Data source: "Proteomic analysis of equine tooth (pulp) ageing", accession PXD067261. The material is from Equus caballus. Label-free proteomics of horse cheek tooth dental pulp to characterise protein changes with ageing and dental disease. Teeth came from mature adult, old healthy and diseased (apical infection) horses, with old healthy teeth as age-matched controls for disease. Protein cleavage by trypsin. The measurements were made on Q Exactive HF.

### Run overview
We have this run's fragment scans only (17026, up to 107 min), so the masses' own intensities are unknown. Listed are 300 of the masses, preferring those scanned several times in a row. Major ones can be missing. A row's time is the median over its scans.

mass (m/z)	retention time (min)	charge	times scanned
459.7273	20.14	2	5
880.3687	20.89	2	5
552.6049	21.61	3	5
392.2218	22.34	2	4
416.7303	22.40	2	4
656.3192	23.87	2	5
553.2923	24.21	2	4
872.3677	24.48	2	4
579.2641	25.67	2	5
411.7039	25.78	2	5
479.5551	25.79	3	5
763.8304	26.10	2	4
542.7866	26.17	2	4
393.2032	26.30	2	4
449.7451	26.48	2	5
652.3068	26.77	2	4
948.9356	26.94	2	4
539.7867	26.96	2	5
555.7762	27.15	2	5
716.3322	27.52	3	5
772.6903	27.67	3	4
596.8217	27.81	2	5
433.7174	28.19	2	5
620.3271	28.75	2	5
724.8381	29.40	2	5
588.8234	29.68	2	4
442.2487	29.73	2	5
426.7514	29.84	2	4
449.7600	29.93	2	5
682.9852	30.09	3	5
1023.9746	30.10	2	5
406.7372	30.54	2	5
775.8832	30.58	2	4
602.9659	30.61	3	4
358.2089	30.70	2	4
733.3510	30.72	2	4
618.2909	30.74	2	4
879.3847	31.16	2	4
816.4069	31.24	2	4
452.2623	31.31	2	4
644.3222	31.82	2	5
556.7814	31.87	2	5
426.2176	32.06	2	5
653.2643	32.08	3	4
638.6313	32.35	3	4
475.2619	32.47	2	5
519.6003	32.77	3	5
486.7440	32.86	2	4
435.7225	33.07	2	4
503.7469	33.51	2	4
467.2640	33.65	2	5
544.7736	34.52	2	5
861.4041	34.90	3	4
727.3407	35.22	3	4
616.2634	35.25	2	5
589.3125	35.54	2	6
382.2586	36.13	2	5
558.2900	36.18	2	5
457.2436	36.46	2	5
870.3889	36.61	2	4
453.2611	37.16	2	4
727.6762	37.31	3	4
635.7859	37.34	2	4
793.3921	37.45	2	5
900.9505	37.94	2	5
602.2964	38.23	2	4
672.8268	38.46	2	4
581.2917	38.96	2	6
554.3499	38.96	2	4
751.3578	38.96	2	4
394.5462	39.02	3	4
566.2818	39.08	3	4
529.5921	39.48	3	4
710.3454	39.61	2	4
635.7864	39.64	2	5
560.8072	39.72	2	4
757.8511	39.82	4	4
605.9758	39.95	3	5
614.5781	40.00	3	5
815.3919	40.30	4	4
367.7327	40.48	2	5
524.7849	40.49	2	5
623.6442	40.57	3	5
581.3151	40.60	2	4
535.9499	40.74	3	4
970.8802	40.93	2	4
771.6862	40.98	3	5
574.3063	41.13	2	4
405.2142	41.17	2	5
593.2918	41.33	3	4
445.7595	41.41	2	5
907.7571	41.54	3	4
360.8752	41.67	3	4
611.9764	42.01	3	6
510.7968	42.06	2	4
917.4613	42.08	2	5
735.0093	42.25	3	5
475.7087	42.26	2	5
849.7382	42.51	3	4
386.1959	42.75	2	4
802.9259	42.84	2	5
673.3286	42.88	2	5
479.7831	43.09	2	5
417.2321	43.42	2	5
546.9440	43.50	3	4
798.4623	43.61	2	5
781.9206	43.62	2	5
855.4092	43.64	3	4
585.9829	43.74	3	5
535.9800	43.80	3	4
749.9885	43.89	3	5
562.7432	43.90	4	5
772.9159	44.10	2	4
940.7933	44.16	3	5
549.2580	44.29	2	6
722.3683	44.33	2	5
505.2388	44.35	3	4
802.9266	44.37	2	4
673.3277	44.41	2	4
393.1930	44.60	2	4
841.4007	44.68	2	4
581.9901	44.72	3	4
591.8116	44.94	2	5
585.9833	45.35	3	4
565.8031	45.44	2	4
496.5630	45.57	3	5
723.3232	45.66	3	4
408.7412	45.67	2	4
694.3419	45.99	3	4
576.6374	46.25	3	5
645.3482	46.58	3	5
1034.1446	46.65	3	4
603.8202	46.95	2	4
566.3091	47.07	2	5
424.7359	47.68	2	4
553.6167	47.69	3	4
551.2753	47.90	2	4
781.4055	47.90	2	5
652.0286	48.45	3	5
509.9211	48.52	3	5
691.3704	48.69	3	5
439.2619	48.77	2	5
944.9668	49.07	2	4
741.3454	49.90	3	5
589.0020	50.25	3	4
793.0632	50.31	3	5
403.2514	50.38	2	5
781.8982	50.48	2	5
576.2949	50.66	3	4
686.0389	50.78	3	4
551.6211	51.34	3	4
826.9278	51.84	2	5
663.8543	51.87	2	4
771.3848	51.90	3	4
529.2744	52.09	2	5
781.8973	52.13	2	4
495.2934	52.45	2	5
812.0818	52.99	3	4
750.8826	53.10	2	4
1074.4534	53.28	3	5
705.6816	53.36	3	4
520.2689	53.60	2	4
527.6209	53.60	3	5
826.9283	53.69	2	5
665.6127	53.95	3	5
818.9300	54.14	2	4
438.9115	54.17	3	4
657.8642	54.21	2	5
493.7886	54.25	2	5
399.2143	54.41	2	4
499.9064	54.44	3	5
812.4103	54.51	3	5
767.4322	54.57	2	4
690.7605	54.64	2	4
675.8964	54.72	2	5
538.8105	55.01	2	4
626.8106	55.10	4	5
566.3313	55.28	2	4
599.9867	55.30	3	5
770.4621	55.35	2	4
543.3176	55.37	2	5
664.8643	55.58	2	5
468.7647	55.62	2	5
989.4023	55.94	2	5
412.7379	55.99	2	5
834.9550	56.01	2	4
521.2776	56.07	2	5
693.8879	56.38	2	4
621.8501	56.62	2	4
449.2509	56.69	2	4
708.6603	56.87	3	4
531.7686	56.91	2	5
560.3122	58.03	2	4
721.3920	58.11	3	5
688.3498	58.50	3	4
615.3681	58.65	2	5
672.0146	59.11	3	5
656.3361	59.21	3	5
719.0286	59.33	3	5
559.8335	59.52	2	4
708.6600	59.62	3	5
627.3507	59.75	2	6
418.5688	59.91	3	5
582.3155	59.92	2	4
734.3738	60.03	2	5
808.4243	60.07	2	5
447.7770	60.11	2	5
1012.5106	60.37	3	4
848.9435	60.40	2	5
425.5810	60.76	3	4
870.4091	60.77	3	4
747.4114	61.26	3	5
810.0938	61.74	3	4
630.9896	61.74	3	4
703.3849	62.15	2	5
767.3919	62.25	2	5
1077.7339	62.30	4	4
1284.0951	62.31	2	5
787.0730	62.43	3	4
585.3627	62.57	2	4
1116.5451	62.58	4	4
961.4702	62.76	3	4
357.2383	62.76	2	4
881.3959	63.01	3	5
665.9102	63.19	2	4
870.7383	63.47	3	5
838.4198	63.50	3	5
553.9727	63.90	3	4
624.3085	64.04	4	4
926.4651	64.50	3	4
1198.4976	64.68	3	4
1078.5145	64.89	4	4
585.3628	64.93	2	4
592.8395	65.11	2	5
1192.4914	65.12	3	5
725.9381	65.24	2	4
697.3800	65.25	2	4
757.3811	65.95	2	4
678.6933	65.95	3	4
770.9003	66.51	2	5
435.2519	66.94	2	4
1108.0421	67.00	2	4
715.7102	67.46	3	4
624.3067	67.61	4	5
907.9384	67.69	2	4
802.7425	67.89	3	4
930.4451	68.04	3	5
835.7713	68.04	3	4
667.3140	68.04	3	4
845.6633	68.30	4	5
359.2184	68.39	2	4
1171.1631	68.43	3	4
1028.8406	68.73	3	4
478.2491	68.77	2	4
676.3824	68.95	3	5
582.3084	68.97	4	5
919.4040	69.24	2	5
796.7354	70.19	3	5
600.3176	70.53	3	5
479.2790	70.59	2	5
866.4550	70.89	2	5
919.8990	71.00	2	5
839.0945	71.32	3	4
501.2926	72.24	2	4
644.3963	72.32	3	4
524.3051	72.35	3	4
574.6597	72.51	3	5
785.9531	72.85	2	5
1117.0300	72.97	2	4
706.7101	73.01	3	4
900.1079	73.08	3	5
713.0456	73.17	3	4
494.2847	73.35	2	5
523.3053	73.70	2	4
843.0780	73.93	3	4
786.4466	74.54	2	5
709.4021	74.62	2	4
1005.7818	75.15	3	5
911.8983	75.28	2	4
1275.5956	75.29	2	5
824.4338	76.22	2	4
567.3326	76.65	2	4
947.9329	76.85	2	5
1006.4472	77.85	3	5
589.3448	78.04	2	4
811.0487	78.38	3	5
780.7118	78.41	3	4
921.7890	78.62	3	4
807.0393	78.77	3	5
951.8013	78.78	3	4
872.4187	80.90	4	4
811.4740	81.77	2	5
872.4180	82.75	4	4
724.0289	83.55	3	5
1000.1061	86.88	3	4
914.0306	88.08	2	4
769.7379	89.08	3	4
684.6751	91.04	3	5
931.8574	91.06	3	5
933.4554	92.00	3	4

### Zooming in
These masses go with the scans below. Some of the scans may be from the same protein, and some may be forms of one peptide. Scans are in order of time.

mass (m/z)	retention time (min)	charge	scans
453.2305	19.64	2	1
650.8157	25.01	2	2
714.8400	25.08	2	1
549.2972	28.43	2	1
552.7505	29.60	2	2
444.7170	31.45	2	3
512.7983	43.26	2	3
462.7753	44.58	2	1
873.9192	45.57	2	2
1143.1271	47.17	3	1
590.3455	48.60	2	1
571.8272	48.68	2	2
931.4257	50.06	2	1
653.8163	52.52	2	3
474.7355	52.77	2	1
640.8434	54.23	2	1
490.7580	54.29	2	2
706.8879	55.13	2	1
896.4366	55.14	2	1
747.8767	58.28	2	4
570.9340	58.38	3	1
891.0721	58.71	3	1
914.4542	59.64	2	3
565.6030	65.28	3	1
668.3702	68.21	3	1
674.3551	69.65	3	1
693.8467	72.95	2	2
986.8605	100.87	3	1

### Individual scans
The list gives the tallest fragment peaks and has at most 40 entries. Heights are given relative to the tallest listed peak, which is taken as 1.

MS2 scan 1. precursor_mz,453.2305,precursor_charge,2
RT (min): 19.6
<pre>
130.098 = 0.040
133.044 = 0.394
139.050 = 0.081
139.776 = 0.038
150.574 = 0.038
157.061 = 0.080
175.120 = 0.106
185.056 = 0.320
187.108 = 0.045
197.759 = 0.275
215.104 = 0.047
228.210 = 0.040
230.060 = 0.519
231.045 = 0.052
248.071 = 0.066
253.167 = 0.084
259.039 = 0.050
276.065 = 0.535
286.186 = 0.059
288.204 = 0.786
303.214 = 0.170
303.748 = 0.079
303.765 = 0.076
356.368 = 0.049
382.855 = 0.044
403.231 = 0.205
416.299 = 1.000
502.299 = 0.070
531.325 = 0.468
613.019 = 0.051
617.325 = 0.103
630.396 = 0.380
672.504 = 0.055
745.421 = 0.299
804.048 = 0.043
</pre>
Sequence: C[Carbamidomethyl]DVDIRK
Confidence: very strong, 99%
Next best: nothing close
Peak assignments: 133.044: a(1), 187.108: int. DV-CO, 215.104: int. DV, 248.071: a(2), 276.065: b(2), 286.186: y(2)-NH3, 303.214: y(2), 416.299: y(3), 531.325: y(4), 630.396: y(5), 745.421: y(6)

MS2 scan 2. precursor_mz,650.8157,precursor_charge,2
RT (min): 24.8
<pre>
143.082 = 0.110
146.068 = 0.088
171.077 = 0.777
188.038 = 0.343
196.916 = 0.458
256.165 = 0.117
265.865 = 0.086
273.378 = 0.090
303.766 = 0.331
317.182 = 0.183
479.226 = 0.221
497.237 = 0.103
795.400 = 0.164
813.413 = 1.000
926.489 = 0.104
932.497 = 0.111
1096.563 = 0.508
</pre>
Sequence: GM[Oxidation]P[Oxidation]GLP[Oxidation]GPAGTP[Oxidation]GK
Confidence: very weak, 35%
Next best: nothing close
Peak assignments: 143.082: int. P[Oxidation]G-CO, 171.077: int. P[Oxidation]G, 317.182: y(3), 497.237: int. P[Oxidation]GPAGT, 795.400: y(9)-H2O, 813.413: y(9), 926.489: y(10), 1096.563: y(12)

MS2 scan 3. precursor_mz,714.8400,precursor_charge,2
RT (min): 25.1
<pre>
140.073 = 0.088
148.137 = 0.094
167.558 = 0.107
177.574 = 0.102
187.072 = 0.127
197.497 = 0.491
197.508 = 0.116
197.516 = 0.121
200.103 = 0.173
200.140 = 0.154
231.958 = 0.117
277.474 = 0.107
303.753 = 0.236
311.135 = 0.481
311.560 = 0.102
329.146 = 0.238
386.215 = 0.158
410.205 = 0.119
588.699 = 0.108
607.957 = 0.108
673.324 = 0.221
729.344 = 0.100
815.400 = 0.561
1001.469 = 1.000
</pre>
Sequence: EAQVGEAATGEGGPR
Confidence: strong, 90%
Next best: nothing close
Peak assignments: 187.072: int. GE, 200.103: int. AQ, 311.135: b(3)-H2O, 329.146: b(3), 386.215: y(4), 410.205: b(4)-H2O, 673.324: y(7), 815.400: y(9), 1001.469: y(11)

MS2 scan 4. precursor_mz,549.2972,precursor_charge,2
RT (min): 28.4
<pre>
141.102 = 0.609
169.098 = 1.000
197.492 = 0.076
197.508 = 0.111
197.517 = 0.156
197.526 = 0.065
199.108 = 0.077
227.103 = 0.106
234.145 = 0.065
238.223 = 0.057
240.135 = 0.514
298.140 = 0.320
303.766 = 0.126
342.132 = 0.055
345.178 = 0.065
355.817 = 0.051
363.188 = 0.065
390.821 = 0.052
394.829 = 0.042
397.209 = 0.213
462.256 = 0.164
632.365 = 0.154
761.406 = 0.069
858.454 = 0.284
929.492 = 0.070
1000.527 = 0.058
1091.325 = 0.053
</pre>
Sequence: PAAPEAVVESK
Confidence: very strong, 99%
Next best: nothing close
Peak assignments: 141.102: a(2), 169.098: b(2), 199.108: int. PE-CO, 227.103: int. PE, 234.145: y(2), 240.135: b(3), 298.140: int. APE, 345.178: y(3)-H2O, 363.188: y(3), 397.209: int. PEAV, 462.256: y(4), 632.365: y(6), 761.406: y(7), 858.454: y(8), 929.492: y(9), 1000.527: y(10)

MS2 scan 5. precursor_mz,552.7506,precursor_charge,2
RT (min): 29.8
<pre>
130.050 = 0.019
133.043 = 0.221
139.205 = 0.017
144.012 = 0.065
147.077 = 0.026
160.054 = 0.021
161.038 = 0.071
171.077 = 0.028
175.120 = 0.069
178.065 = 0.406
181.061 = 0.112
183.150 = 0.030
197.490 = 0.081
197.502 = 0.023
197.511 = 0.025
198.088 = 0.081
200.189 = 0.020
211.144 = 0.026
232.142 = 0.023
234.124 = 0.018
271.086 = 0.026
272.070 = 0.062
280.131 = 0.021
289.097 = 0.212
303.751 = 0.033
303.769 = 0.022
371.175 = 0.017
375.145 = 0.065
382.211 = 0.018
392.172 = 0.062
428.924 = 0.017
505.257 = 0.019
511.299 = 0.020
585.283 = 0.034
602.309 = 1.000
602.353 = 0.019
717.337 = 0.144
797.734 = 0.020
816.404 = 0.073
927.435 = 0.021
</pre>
Sequence: C[Carbamidomethyl]QVDPIC[Carbamidomethyl]GR
Confidence: very strong, 99%
Next best: nothing close
Peak assignments: 133.043: a(1), 175.120: y(1), 183.150: int. PI-CO, 211.144: int. PI, 232.142: y(2), 271.086: b(2)-H2O, 272.070: b(2)-NH3, 289.097: b(2), 371.175: int. PIC[Carbamidomethyl], 375.145: y(3)-NH3, 392.172: y(3), 505.257: y(4), 585.283: y(5)-NH3, 602.309: y(5), 717.337: y(6), 816.404: y(7), 927.435: y(8)-NH3

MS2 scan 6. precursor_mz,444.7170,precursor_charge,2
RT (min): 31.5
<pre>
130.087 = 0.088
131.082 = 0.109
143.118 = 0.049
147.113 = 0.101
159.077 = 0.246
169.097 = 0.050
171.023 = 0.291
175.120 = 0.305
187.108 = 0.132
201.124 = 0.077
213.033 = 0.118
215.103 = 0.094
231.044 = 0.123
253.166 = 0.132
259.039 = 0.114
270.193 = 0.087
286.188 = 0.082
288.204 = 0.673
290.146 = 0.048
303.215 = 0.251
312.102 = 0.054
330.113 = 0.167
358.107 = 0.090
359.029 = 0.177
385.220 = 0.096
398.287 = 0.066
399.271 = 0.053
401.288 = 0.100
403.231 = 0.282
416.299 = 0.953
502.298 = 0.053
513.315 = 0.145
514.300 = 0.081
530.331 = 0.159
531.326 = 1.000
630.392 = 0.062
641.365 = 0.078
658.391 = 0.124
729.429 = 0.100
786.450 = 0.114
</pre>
Against scan 1, this peptide measures about 17.03 Da lighter. Shared peaks include scan 1's y(2), y(3), y(4) and y(5). Moved by the same mass: that scan's b(2) to 259.039.
Sequence: C[Pyro-carbamidomethyl]DVDIRK
Confidence: moderate, 75%
Next best: nothing close
Peak assignments: 130.087: y(1)-NH3, 147.113: y(1), 187.108: int. DV-CO, 215.103: int. DV, 231.044: a(2), 259.039: b(2), 270.193: int. IR, 286.188: y(2)-NH3, 303.215: y(2), 330.113: a(3), 358.107: b(3), 385.220: int. DIR, 398.287: y(3)-H2O, 399.271: y(3)-NH3, 416.299: y(3), 513.315: y(4)-H2O, 514.300: y(4)-NH3, 531.326: y(4), 630.392: y(5)

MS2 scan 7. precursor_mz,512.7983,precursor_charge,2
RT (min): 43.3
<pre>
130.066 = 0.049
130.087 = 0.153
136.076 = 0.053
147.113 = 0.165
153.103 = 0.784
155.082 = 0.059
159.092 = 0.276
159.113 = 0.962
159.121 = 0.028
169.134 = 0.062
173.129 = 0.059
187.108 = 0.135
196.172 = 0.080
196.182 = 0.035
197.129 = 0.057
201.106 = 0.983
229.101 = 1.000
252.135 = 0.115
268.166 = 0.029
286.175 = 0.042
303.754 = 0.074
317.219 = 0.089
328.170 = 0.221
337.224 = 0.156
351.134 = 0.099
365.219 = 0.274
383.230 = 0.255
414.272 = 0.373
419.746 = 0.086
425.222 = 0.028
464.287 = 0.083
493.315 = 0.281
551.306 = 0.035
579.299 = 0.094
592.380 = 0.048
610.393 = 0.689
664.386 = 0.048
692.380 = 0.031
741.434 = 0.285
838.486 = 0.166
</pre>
Sequence: SVPMVPPGIK
Confidence: very strong, 99%
Next best: nothing close
Peak assignments: 130.087: y(1)-NH3, 147.113: y(1), 159.113: a(2), 187.108: b(2), 252.135: int. PPG, 268.166: int. PGI, 317.219: y(3), 328.170: int. VPM, 365.219: int. PPGI, 414.272: y(4), 419.746: y(8)++, 425.222: int. PMVP, 579.299: int. PMVPPG, 610.393: y(6), 741.434: y(7), 838.486: y(8)

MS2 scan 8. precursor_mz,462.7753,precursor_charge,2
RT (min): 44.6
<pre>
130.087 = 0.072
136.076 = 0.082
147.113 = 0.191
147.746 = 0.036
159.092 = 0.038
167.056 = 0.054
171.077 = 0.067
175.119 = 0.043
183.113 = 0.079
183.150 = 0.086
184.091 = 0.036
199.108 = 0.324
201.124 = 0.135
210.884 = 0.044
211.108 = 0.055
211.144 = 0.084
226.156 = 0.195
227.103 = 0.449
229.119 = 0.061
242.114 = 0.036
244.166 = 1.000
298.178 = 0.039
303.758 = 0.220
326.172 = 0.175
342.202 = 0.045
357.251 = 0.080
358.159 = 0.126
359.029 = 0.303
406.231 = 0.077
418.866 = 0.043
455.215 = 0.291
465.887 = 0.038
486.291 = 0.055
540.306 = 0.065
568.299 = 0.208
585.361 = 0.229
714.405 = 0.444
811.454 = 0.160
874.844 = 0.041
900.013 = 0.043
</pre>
Sequence: LPEVELPK
Confidence: very strong, 99%
Next best: nothing close
Peak assignments: 130.087: y(1)-NH3, 147.113: y(1), 183.150: a(2), 199.108: int. PE-CO, 201.124: int. EV-CO, 211.108: int. EV-H2O, 211.144: b(2), 226.156: y(2)-H2O, 227.103: int. PE, 229.119: int. EV, 244.166: y(2), 326.172: int. PEV, 342.202: int. VEL, 357.251: y(3), 358.159: int. EVE, 406.231: y(7)++, 455.215: int. PEVE, 486.291: y(4), 540.306: a(5), 568.299: b(5), 585.361: y(5), 714.405: y(6), 811.454: y(7)

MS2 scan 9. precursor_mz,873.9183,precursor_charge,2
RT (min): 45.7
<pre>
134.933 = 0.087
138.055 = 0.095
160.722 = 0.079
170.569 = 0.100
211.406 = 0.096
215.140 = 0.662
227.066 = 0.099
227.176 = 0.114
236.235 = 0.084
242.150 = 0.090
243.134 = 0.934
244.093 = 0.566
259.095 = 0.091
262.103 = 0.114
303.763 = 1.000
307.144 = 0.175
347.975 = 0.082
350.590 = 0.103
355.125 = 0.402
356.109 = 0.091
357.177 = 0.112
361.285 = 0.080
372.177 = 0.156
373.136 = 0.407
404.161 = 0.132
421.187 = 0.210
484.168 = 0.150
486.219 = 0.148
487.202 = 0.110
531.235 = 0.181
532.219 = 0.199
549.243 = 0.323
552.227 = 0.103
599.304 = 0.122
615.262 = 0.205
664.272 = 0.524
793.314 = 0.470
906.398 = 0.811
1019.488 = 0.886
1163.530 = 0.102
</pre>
Sequence: LEEDQIILEDQNC[Carbamidomethyl]K
Confidence: very strong, 99%
Next best: nothing close
Peak assignments: 215.140: a(2), 227.176: int. II, 242.150: int. QI, 243.134: b(2), 244.093: int. DQ, 259.095: int. EE, 307.144: y(2), 355.125: int. EDQ-H2O, 357.177: int. DQI, 372.177: b(3), 373.136: int. EDQ, 404.161: y(3)-NH3, 421.187: y(3), 486.219: int. EDQI, 487.202: b(4), 531.235: y(4)-H2O, 532.219: y(4)-NH3, 549.243: y(4), 615.262: b(5), 664.272: y(5), 793.314: y(6), 906.398: y(7), 1019.488: y(8)

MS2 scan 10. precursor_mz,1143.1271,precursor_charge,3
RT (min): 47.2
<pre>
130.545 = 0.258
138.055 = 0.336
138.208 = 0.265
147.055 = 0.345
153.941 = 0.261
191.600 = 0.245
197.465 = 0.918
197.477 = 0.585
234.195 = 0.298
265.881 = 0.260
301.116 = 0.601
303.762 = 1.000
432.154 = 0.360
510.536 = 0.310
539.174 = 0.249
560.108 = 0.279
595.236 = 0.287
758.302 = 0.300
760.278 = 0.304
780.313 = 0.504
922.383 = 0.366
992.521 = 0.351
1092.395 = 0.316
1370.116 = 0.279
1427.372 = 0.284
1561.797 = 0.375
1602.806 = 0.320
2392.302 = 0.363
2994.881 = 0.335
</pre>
Sequence: DGQMPEPIGC[Carbamidomethyl]GC[Carbamidomethyl]DPQGSISNQC[Carbamidomethyl]DAAGQC[Carbamidomethyl]QC[Carbamidomethyl]K via the M+2 peak
Confidence: weak, 55%
Next best: nothing close
Peak assignments: 301.116: b(3), 432.154: b(4), 595.236: y(4), 780.313: y(6), 922.383: y(8)

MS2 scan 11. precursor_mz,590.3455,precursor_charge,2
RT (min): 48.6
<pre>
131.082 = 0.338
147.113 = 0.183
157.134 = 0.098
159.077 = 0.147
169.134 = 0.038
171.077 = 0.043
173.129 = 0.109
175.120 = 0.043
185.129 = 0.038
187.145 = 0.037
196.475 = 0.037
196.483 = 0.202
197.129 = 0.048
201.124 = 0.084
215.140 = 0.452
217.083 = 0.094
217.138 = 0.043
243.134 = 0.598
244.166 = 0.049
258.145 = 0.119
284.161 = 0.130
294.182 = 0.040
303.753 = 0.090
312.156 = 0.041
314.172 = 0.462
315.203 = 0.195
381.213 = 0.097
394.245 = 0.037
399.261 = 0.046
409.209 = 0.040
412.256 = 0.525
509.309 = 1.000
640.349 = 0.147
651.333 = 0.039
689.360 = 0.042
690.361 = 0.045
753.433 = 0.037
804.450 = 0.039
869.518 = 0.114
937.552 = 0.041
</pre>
Sequence: LEAIIMPPPAK
Confidence: very strong, 99%
Next best: nothing close
Peak assignments: 147.113: y(1), 157.134: int. AI-CO, 185.129: int. AI, 201.124: y(2)-NH3, 215.140: a(2), 243.134: b(2), 314.172: b(3), 315.203: y(3), 394.245: y(4)-H2O, 412.256: y(4), 509.309: y(5), 640.349: y(6), 753.433: y(7), 937.552: y(9)

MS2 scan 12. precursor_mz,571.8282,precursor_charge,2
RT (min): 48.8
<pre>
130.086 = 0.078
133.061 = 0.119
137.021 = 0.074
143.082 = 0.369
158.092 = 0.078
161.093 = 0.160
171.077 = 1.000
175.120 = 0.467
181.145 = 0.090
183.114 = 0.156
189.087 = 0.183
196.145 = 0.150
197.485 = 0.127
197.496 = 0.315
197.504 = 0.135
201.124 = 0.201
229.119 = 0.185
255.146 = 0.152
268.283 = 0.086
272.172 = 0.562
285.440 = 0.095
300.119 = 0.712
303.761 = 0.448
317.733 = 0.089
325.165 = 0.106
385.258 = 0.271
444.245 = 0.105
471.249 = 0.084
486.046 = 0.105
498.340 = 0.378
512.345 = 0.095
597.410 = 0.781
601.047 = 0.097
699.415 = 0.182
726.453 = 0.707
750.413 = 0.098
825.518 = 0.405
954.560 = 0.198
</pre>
Sequence: STEVEVLLPR
Confidence: very strong, 99%
Next best: nothing close
Peak assignments: 158.092: y(1)-NH3, 161.093: a(2), 171.077: b(2)-H2O, 175.120: y(1), 189.087: b(2), 201.124: int. EV-CO, 229.119: int. EV, 255.146: y(2)-NH3, 272.172: y(2), 300.119: b(3)-H2O, 385.258: y(3), 498.340: y(4), 597.410: y(5), 726.453: y(6), 825.518: y(7), 954.560: y(8)

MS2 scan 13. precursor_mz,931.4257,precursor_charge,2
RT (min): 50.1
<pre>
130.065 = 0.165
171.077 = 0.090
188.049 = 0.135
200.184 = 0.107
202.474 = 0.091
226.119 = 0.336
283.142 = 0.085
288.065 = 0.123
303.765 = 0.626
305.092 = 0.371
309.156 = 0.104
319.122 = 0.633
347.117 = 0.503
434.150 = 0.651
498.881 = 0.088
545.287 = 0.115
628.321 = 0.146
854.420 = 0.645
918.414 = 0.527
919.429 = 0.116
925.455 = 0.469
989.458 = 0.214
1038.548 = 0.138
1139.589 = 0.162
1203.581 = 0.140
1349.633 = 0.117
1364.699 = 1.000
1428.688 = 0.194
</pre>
Sequence: C[Carbamidomethyl]WSPGATIAPEM[Oxidation]C[Carbamidomethyl]PIR
Confidence: strong, 90%
Next best: nothing close
Peak assignments: 226.119: int. PGA, 319.122: a(2), 347.117: b(2), 434.150: b(3), 545.287: y(4), 628.321: y(5)-CH4SO, 854.420: y(7)-CH4SO, 918.414: y(7), 925.455: y(8)-CH4SO, 989.458: y(8), 1139.589: y(10)-CH4SO, 1203.581: y(10), 1364.699: y(13)-CH4SO, 1428.688: y(13)

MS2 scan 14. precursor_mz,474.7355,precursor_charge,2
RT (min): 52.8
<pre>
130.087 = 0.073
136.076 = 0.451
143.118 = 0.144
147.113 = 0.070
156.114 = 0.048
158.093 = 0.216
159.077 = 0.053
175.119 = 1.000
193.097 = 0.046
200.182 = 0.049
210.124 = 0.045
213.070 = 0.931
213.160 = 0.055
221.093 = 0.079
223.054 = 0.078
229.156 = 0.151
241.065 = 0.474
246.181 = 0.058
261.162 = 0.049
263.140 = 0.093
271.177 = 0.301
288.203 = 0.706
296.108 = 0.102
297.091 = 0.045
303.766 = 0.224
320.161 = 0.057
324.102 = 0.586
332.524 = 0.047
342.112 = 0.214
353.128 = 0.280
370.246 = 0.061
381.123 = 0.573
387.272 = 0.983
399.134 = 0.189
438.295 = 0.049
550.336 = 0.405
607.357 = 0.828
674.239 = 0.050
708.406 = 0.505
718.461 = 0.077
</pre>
Sequence: C[Pyro-carbamidomethyl]PTGYVLR
Confidence: moderate, 75%
Next best: nothing close
Peak assignments: 136.076: immonium Y, 158.093: y(1)-NH3, 159.077: int. TG, 175.119: y(1), 193.097: int. GY-CO, 213.070: a(2), 213.160: int. VL, 221.093: int. GY, 223.054: b(2)-H2O, 241.065: b(2), 263.140: int. YV, 271.177: y(2)-NH3, 288.203: y(2), 320.161: int. GYV, 324.102: b(3)-H2O, 342.112: b(3), 370.246: y(3)-NH3, 381.123: b(4)-H2O, 387.272: y(3), 399.134: b(4), 550.336: y(4), 607.357: y(5), 708.406: y(6)

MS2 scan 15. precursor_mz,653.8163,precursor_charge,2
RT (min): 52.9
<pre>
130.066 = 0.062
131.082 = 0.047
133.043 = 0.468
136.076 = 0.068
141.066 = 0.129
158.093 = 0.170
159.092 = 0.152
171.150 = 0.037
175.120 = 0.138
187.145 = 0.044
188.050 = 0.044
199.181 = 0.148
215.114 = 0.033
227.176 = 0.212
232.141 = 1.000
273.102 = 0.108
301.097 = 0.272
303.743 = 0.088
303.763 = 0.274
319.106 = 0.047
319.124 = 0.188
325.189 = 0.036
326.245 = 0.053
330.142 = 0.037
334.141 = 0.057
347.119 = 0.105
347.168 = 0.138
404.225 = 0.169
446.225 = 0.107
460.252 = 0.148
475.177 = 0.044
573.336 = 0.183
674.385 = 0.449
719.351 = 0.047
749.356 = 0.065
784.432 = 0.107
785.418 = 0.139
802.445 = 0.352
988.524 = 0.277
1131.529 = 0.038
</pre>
Sequence: GTC[Carbamidomethyl]WQTIIDGR
Confidence: very strong, 99%
Next best: nothing close
Peak assignments: 131.082: a(2), 133.043: immonium C(cam), 141.066: b(2)-H2O, 158.093: y(1)-NH3, 159.092: immonium W, 175.120: y(1), 199.181: int. II-CO, 215.114: y(2)-NH3, 227.176: int. II, 232.141: y(2), 301.097: b(3)-H2O, 319.106: b(3), 319.124: int. C[Carbamidomethyl]W-CO, 330.142: y(3)-NH3, 347.119: int. C[Carbamidomethyl]W, 347.168: y(3), 460.252: y(4), 475.177: int. C[Carbamidomethyl]WQ, 573.336: y(5), 674.385: y(6), 784.432: y(7)-H2O, 785.418: y(7)-NH3, 802.445: y(7), 988.524: y(8), 1131.529: y(9)-NH3

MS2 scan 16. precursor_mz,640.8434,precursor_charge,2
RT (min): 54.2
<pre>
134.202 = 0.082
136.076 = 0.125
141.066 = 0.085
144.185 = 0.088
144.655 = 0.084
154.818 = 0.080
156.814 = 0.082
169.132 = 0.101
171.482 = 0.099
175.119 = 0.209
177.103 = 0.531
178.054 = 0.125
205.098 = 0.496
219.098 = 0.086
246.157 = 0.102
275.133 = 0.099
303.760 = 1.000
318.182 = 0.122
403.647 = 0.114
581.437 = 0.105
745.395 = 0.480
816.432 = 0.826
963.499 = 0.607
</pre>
Sequence: GFLFASGQNLAR
Confidence: very strong, 99%
Next best: nothing close
Peak assignments: 175.119: y(1), 177.103: a(2), 205.098: b(2), 246.157: y(2), 318.182: b(3), 745.395: y(7), 816.432: y(8), 963.499: y(9)

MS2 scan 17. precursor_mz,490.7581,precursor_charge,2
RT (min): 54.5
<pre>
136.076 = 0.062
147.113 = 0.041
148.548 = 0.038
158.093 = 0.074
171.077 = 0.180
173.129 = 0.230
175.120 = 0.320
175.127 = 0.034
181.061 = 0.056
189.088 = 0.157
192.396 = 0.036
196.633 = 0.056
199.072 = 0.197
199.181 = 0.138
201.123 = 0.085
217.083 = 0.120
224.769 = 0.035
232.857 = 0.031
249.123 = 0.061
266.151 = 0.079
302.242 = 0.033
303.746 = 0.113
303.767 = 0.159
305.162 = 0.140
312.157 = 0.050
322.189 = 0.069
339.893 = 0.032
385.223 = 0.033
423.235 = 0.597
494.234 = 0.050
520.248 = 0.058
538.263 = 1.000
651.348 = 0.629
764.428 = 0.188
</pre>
Sequence: ESLLDTFR
Confidence: very strong, 99%
Next best: nothing close
Peak assignments: 158.093: y(1)-NH3, 173.129: int. SL-CO, 175.120: y(1), 189.088: a(2), 199.072: b(2)-H2O, 201.123: int. SL, 217.083: b(2), 249.123: int. TF, 305.162: y(2)-NH3, 312.157: b(3)-H2O, 322.189: y(2), 423.235: y(3), 520.248: y(4)-H2O, 538.263: y(4), 651.348: y(5), 764.428: y(6)

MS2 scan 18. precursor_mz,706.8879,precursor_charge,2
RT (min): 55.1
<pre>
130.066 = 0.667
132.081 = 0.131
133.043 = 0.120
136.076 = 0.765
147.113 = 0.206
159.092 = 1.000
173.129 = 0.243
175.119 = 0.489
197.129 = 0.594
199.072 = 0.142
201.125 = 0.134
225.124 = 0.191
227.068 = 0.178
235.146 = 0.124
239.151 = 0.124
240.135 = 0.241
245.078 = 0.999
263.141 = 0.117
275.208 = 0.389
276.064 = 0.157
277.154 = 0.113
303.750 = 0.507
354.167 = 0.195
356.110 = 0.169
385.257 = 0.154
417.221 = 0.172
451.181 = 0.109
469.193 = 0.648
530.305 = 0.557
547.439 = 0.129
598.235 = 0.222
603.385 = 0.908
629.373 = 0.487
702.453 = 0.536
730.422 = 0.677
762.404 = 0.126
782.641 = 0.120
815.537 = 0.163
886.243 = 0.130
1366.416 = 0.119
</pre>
Sequence: [Gln->pyro-Glu]-QLEDELVSLQKK
Confidence: very strong, 99%
Next best: nothing close
Peak assignments: 147.113: y(1), 197.129: a(2), 225.124: b(2), 275.208: y(2), 354.167: b(3), 385.257: y(3)-H2O, 451.181: b(4)-H2O, 469.193: b(4), 530.305: y(9)++, 598.235: b(5), 603.385: y(5), 702.453: y(6), 815.537: y(7)

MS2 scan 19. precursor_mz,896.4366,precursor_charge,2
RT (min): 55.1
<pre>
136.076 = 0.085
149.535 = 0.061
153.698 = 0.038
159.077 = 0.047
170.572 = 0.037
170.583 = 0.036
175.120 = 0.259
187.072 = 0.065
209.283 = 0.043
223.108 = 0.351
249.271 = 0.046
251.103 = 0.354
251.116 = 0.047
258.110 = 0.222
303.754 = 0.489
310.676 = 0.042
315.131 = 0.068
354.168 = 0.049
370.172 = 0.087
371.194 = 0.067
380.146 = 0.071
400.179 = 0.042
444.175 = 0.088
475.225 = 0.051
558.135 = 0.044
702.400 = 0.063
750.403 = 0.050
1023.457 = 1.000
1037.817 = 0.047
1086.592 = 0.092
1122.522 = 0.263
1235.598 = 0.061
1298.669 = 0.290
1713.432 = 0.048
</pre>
Sequence: GEQELLVPMSSAYPDR
Confidence: strong, 90%
Next best: nothing close
Peak assignments: 136.076: immonium Y, 159.077: a(2), 175.120: y(1), 187.072: b(2), 258.110: int. EQ, 315.131: b(3), 370.172: y(3)-NH3, 371.194: int. QEL, 444.175: b(4), 1023.457: y(9), 1122.522: y(10), 1235.598: y(11)

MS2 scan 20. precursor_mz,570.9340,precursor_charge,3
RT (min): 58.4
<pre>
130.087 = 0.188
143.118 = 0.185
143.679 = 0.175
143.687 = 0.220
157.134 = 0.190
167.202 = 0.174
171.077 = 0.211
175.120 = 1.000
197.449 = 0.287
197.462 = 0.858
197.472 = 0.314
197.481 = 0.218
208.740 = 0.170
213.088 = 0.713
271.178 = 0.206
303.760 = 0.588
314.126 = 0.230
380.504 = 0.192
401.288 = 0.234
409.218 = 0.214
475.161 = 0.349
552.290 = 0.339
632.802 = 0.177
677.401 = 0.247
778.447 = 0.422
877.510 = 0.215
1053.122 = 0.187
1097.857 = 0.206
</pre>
Sequence: C[Carbamidomethyl]EGQM[Oxidation]PDVTFELLR
Confidence: strong, 90%
Next best: nothing close
Peak assignments: 175.120: y(1), 271.178: y(2)-NH3, 401.288: y(3), 475.161: b(4), 677.401: y(5), 778.447: y(6), 877.510: y(7)

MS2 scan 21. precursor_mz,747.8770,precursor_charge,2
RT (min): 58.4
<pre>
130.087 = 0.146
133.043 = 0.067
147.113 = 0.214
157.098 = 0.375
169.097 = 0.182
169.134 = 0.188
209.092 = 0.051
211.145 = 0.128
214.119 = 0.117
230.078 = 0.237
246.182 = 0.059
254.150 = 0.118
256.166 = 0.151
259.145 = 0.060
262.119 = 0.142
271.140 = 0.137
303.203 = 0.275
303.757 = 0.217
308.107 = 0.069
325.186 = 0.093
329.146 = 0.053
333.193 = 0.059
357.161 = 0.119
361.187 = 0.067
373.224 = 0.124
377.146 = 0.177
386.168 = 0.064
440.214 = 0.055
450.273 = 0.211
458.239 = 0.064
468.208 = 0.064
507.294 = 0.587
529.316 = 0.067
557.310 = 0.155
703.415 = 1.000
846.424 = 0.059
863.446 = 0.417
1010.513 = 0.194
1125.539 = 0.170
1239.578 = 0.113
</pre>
Sequence: VGVNDFC[Carbamidomethyl]PVGFGVK
Confidence: very strong, 99%
Next best: nothing close
Peak assignments: 130.087: y(1)-NH3, 133.043: immonium C(cam), 147.113: y(1), 157.098: b(2), 214.119: int. VN, 230.078: int. ND, 246.182: y(2), 254.150: int. PVG, 256.166: b(3), 262.119: int. GFG, 271.140: int. GVN, 303.203: y(3), 308.107: int. FC[Carbamidomethyl], 329.146: int. VND, 357.161: int. C[Carbamidomethyl]PV, 361.187: int. VGFG, 377.146: int. NDF, 386.168: int. GVND, 450.273: y(4), 458.239: int. PVGFG, 468.208: b(5)-NH3, 507.294: y(5), 557.310: int. PVGFGV, 703.415: y(7), 846.424: y(8)-NH3, 863.446: y(8), 1010.513: y(9), 1125.539: y(10), 1239.578: y(11)

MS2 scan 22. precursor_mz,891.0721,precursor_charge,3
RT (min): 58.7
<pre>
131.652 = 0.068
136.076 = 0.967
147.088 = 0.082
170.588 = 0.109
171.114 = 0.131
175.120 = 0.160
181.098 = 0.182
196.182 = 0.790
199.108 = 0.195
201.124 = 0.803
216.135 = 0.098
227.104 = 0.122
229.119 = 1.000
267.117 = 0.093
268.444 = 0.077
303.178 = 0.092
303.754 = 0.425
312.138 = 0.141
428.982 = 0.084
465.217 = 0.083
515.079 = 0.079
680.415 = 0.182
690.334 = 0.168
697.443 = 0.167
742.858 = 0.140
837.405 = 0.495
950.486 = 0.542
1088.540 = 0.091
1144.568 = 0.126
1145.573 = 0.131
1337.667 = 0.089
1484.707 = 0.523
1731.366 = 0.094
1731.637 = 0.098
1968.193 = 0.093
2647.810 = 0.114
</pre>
Sequence: VEYPTMYSTDPENGHLFNC[Carbamidomethyl]IQR
Confidence: strong, 90%
Next best: nothing close
Peak assignments: 136.076: immonium Y, 171.114: int. PT-CO, 175.120: y(1), 181.098: int. PT-H2O, 199.108: int. PT, 201.124: a(2), 227.104: int. PE, 229.119: b(2), 303.178: y(2), 690.334: y(5), 742.858: y(12)++, 837.405: y(6), 950.486: y(7), 1144.568: y(9), 1145.573: y(9) M+1, 1484.707: y(12)

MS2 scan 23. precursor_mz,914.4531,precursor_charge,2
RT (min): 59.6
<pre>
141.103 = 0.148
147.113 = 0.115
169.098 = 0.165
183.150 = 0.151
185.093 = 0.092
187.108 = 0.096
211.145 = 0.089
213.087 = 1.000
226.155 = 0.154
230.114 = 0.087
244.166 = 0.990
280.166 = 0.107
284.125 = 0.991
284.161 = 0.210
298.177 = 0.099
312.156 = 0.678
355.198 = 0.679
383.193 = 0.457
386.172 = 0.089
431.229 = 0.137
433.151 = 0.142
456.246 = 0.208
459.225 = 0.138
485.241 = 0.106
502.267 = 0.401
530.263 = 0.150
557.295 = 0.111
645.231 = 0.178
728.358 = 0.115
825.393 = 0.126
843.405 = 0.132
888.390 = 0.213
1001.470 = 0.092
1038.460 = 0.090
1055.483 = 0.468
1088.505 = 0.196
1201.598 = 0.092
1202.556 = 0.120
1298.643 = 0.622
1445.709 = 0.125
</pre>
Sequence: APDVFPLSIC[Carbamidomethyl]GNTPDPK
Confidence: moderate, 75%
Next best: nothing close
Peak assignments: 141.103: a(2), 147.113: y(1), 169.098: b(2), 183.150: int. PL-CO, 185.093: int. PD-CO, 211.145: int. PL, 213.087: int. PD, 226.155: y(2)-H2O, 244.166: y(2), 280.166: int. PLS-H2O, 284.125: b(3), 298.177: int. PLS, 312.156: int. PDV, 355.198: a(4), 383.193: b(4), 433.151: int. C[Carbamidomethyl]GNT, 456.246: y(4), 459.225: int. PDVF, 502.267: a(5), 530.263: b(5), 557.295: y(5), 728.358: y(7), 888.390: y(8), 1001.470: y(9), 1088.505: y(10), 1201.598: y(11), 1298.643: y(12), 1445.709: y(13)

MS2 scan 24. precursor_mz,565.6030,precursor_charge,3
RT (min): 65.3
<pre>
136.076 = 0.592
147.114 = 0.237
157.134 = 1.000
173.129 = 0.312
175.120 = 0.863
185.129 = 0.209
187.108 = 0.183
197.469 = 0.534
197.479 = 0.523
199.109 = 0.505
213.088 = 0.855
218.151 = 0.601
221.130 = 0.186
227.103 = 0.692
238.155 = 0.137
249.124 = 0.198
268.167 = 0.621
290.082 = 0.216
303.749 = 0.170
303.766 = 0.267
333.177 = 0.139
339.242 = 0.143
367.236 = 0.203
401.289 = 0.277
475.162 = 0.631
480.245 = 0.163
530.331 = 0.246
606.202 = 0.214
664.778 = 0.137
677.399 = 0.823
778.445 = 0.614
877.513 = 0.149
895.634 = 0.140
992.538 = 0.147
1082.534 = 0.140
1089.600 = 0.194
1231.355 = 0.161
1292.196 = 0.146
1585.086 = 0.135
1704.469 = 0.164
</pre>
Compared with scan 20, this peptide measures about 15.99 Da lighter. Shared peaks include scan 20's b(4), y(1), y(3), y(5), y(6) and y(7).
Sequence: C[Carbamidomethyl]EGQMPDVTFELLR
Confidence: very strong, 99%
Next best: nothing close
Peak assignments: 175.120: y(1), 290.082: b(2), 401.289: y(3), 475.162: b(4), 530.331: y(4), 606.202: b(5), 677.399: y(5), 778.445: y(6), 877.513: y(7), 992.538: y(8), 1089.600: y(9)

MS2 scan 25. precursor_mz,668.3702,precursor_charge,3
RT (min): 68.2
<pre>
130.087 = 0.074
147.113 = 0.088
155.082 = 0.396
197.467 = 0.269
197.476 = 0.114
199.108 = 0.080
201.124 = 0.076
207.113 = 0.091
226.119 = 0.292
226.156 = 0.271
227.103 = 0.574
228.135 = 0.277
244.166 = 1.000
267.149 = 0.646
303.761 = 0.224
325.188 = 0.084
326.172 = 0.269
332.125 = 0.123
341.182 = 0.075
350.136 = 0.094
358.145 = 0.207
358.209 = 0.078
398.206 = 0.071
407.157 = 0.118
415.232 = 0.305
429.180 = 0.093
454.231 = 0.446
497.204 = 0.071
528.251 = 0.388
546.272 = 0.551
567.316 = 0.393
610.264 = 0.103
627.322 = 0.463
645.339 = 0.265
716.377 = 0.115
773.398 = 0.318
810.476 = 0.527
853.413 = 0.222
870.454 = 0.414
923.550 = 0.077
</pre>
Sequence: VPEMAVPEVQLPEVQLPK
Confidence: strong, 90%
Next best: nothing close
Peak assignments: 130.087: y(1)-NH3, 147.113: y(1), 226.156: y(2)-H2O, 244.166: y(2), 326.172: b(3), 358.145: int. PEM, 429.180: int. PEMA, 454.231: int. PEVQ, 528.251: b(5), 567.316: int. PEVQL, 627.322: b(6), 810.476: y(7), 853.413: b(8)
Probable co-eluting peptide: FFDSFGDLSNPGAVMGNPK, charge 3, m/z 667.31; its peaks: 358.209: y(3), 415.232: y(4), 497.204: b(4), 546.272: y(5), 645.339: y(6), 716.377: y(7), 773.398: y(8), 870.454: y(9)

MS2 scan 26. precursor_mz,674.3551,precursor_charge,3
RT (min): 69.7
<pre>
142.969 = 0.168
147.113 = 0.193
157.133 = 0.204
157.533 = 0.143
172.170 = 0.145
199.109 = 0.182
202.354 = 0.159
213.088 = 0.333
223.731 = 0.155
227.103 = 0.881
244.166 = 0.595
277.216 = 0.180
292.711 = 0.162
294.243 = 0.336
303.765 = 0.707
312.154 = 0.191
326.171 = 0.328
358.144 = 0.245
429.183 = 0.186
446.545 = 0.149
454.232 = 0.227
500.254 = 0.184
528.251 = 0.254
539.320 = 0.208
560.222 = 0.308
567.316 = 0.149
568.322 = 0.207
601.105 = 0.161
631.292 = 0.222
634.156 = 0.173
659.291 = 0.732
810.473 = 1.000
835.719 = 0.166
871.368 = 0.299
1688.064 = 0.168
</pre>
Sequence: MPEMAVPDVQLPEVQLPK
Confidence: strong, 90%
Next best: nothing close
Peak assignments: 147.113: y(1), 244.166: y(2), 312.154: int. VPD, 326.171: int. PEV, 358.144: b(3), 429.183: int. PEMA, 454.232: int. PEVQ, 528.251: int. PEMAV, 560.222: b(5), 567.316: int. PEVQL, 631.292: a(6), 659.291: b(6), 810.473: y(7), 871.368: b(8)

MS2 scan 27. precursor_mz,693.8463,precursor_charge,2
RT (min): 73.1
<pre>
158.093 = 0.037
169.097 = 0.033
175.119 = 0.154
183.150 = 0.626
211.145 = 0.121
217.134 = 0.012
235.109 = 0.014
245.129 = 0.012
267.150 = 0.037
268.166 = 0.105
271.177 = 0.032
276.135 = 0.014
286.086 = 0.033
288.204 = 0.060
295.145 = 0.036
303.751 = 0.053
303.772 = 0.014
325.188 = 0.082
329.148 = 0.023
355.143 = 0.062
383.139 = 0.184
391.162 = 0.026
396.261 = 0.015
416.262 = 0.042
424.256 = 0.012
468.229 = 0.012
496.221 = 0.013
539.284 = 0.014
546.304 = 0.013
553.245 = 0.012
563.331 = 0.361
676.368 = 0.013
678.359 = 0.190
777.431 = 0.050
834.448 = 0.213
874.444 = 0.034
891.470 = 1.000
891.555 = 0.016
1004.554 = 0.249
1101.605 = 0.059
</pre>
Sequence: C[Pyro-carbamidomethyl]AAPLGGVDFQLR
Confidence: moderate, 70%
Next best: nothing close
Peak assignments: 158.093: y(1)-NH3, 169.097: int. AP, 175.119: y(1), 183.150: int. PL-CO, 211.145: int. PL, 268.166: int. PLG, 271.177: y(2)-NH3, 276.135: int. FQ, 286.086: b(3), 288.204: y(2), 325.188: int. PLGG, 329.148: int. GGVD, 355.143: a(4), 383.139: b(4), 391.162: int. DFQ, 416.262: y(3), 424.256: int. PLGGV, 468.229: a(5), 496.221: b(5), 539.284: int. PLGGVD, 546.304: y(4)-NH3, 553.245: b(6), 563.331: y(4), 678.359: y(5), 777.431: y(6), 834.448: y(7), 874.444: y(8)-NH3, 891.470: y(8), 1004.554: y(9), 1101.605: y(10)

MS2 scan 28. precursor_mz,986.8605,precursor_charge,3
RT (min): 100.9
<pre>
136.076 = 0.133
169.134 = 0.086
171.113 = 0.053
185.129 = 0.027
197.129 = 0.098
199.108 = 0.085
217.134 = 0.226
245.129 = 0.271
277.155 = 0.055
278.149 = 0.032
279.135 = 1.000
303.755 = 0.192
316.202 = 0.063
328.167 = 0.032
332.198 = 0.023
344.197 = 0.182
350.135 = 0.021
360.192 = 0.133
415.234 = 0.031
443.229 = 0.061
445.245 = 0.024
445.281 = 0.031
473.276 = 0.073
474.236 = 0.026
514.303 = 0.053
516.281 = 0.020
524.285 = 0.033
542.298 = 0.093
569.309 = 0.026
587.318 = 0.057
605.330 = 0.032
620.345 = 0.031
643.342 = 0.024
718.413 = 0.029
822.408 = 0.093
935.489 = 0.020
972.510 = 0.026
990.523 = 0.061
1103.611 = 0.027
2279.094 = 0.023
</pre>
Sequence: unassigned

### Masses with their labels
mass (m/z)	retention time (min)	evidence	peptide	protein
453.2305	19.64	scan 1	C[Carbamidomethyl]DVDIRK	ACTB
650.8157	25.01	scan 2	GM[Oxidation]P[Oxidation]GLP[Oxidation]GPAGTP[Oxidation]GK (only a guess)	COL5A2, if the peptide is right
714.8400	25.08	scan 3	EAQVGEAATGEGGPR	PRX
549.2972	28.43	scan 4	PAAPEAVVESK	PRX
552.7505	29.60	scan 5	C[Carbamidomethyl]QVDPIC[Carbamidomethyl]GR	FBN1
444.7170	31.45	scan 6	C[Pyro-carbamidomethyl]DVDIRK (uncertain)	ACTB, if the peptide is right
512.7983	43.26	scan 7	SVPMVPPGIK	LUM
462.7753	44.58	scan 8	LPEVELPK	PRX
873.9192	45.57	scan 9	LEEDQIILEDQNC[Carbamidomethyl]K	MYH9
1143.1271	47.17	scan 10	DGQMPEPIGC[Carbamidomethyl]GC[Carbamidomethyl]DPQGSISNQC[Carbamidomethyl]DAAGQC[Carbamidomethyl]QC[Carbamidomethyl]K via the M+2 peak (uncertain)	HSPG2, if the peptide is right
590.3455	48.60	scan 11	LEAIIMPPPAK	MACROH2A1
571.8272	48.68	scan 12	STEVEVLLPR	SERPINB9
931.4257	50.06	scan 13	C[Carbamidomethyl]WSPGATIAPEM[Oxidation]C[Carbamidomethyl]PIR	FBN1
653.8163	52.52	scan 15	GTC[Carbamidomethyl]WQTIIDGR	FBN1
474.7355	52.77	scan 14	C[Pyro-carbamidomethyl]PTGYVLR (uncertain)	FBN1, if the peptide is right
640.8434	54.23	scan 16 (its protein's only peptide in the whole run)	GFLFASGQNLAR	LAP3 (rests on one peptide)
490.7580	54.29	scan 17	ESLLDTFR	AMBP
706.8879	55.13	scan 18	[Gln->pyro-Glu]-QLEDELVSLQKK	a variant or close relative of TPM3
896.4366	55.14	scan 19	GEQELLVPMSSAYPDR	A1BG
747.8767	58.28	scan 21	VGVNDFC[Carbamidomethyl]PVGFGVK	BGN
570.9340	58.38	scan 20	C[Carbamidomethyl]EGQM[Oxidation]PDVTFELLR	A1BG
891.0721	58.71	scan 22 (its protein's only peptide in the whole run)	VEYPTMYSTDPENGHLFNC[Carbamidomethyl]IQR	MGST3 (rests on one peptide)
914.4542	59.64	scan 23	APDVFPLSIC[Carbamidomethyl]GNTPDPK (uncertain)	-
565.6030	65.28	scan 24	C[Carbamidomethyl]EGQMPDVTFELLR	A1BG
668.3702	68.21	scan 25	VPEMAVPEVQLPEVQLPK	PRX
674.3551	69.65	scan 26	MPEMAVPDVQLPEVQLPK	PRX
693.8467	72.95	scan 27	C[Pyro-carbamidomethyl]AAPLGGVDFQLR (uncertain)	A1BG, if the peptide is right
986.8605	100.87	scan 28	not assigned	-

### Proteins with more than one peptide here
- Scans 3, 4, 8, 25 and 26: 5 peptides of Periaxin (PRX, A0A3Q2I4C1). These scans cover residues 410-420, 463-470, 604-621, 656-673 and 1188-1202 of its 1417 residues.
- Scans 5, 13 and 15: 3 peptides of Fibrillin-1 (FBN1, F7CKI7). These scans cover residues 365-380, 854-864 and 893-901 of its 2874 residues. Scan 14 may belong here too.
- Scans 19, 20 and 24: 2 peptides of Alpha-1-B glycoprotein (A1BG, F6VJR6). These scans cover residues 249-264 and 433-446 of its 506 residues. Scan 27 may belong here too.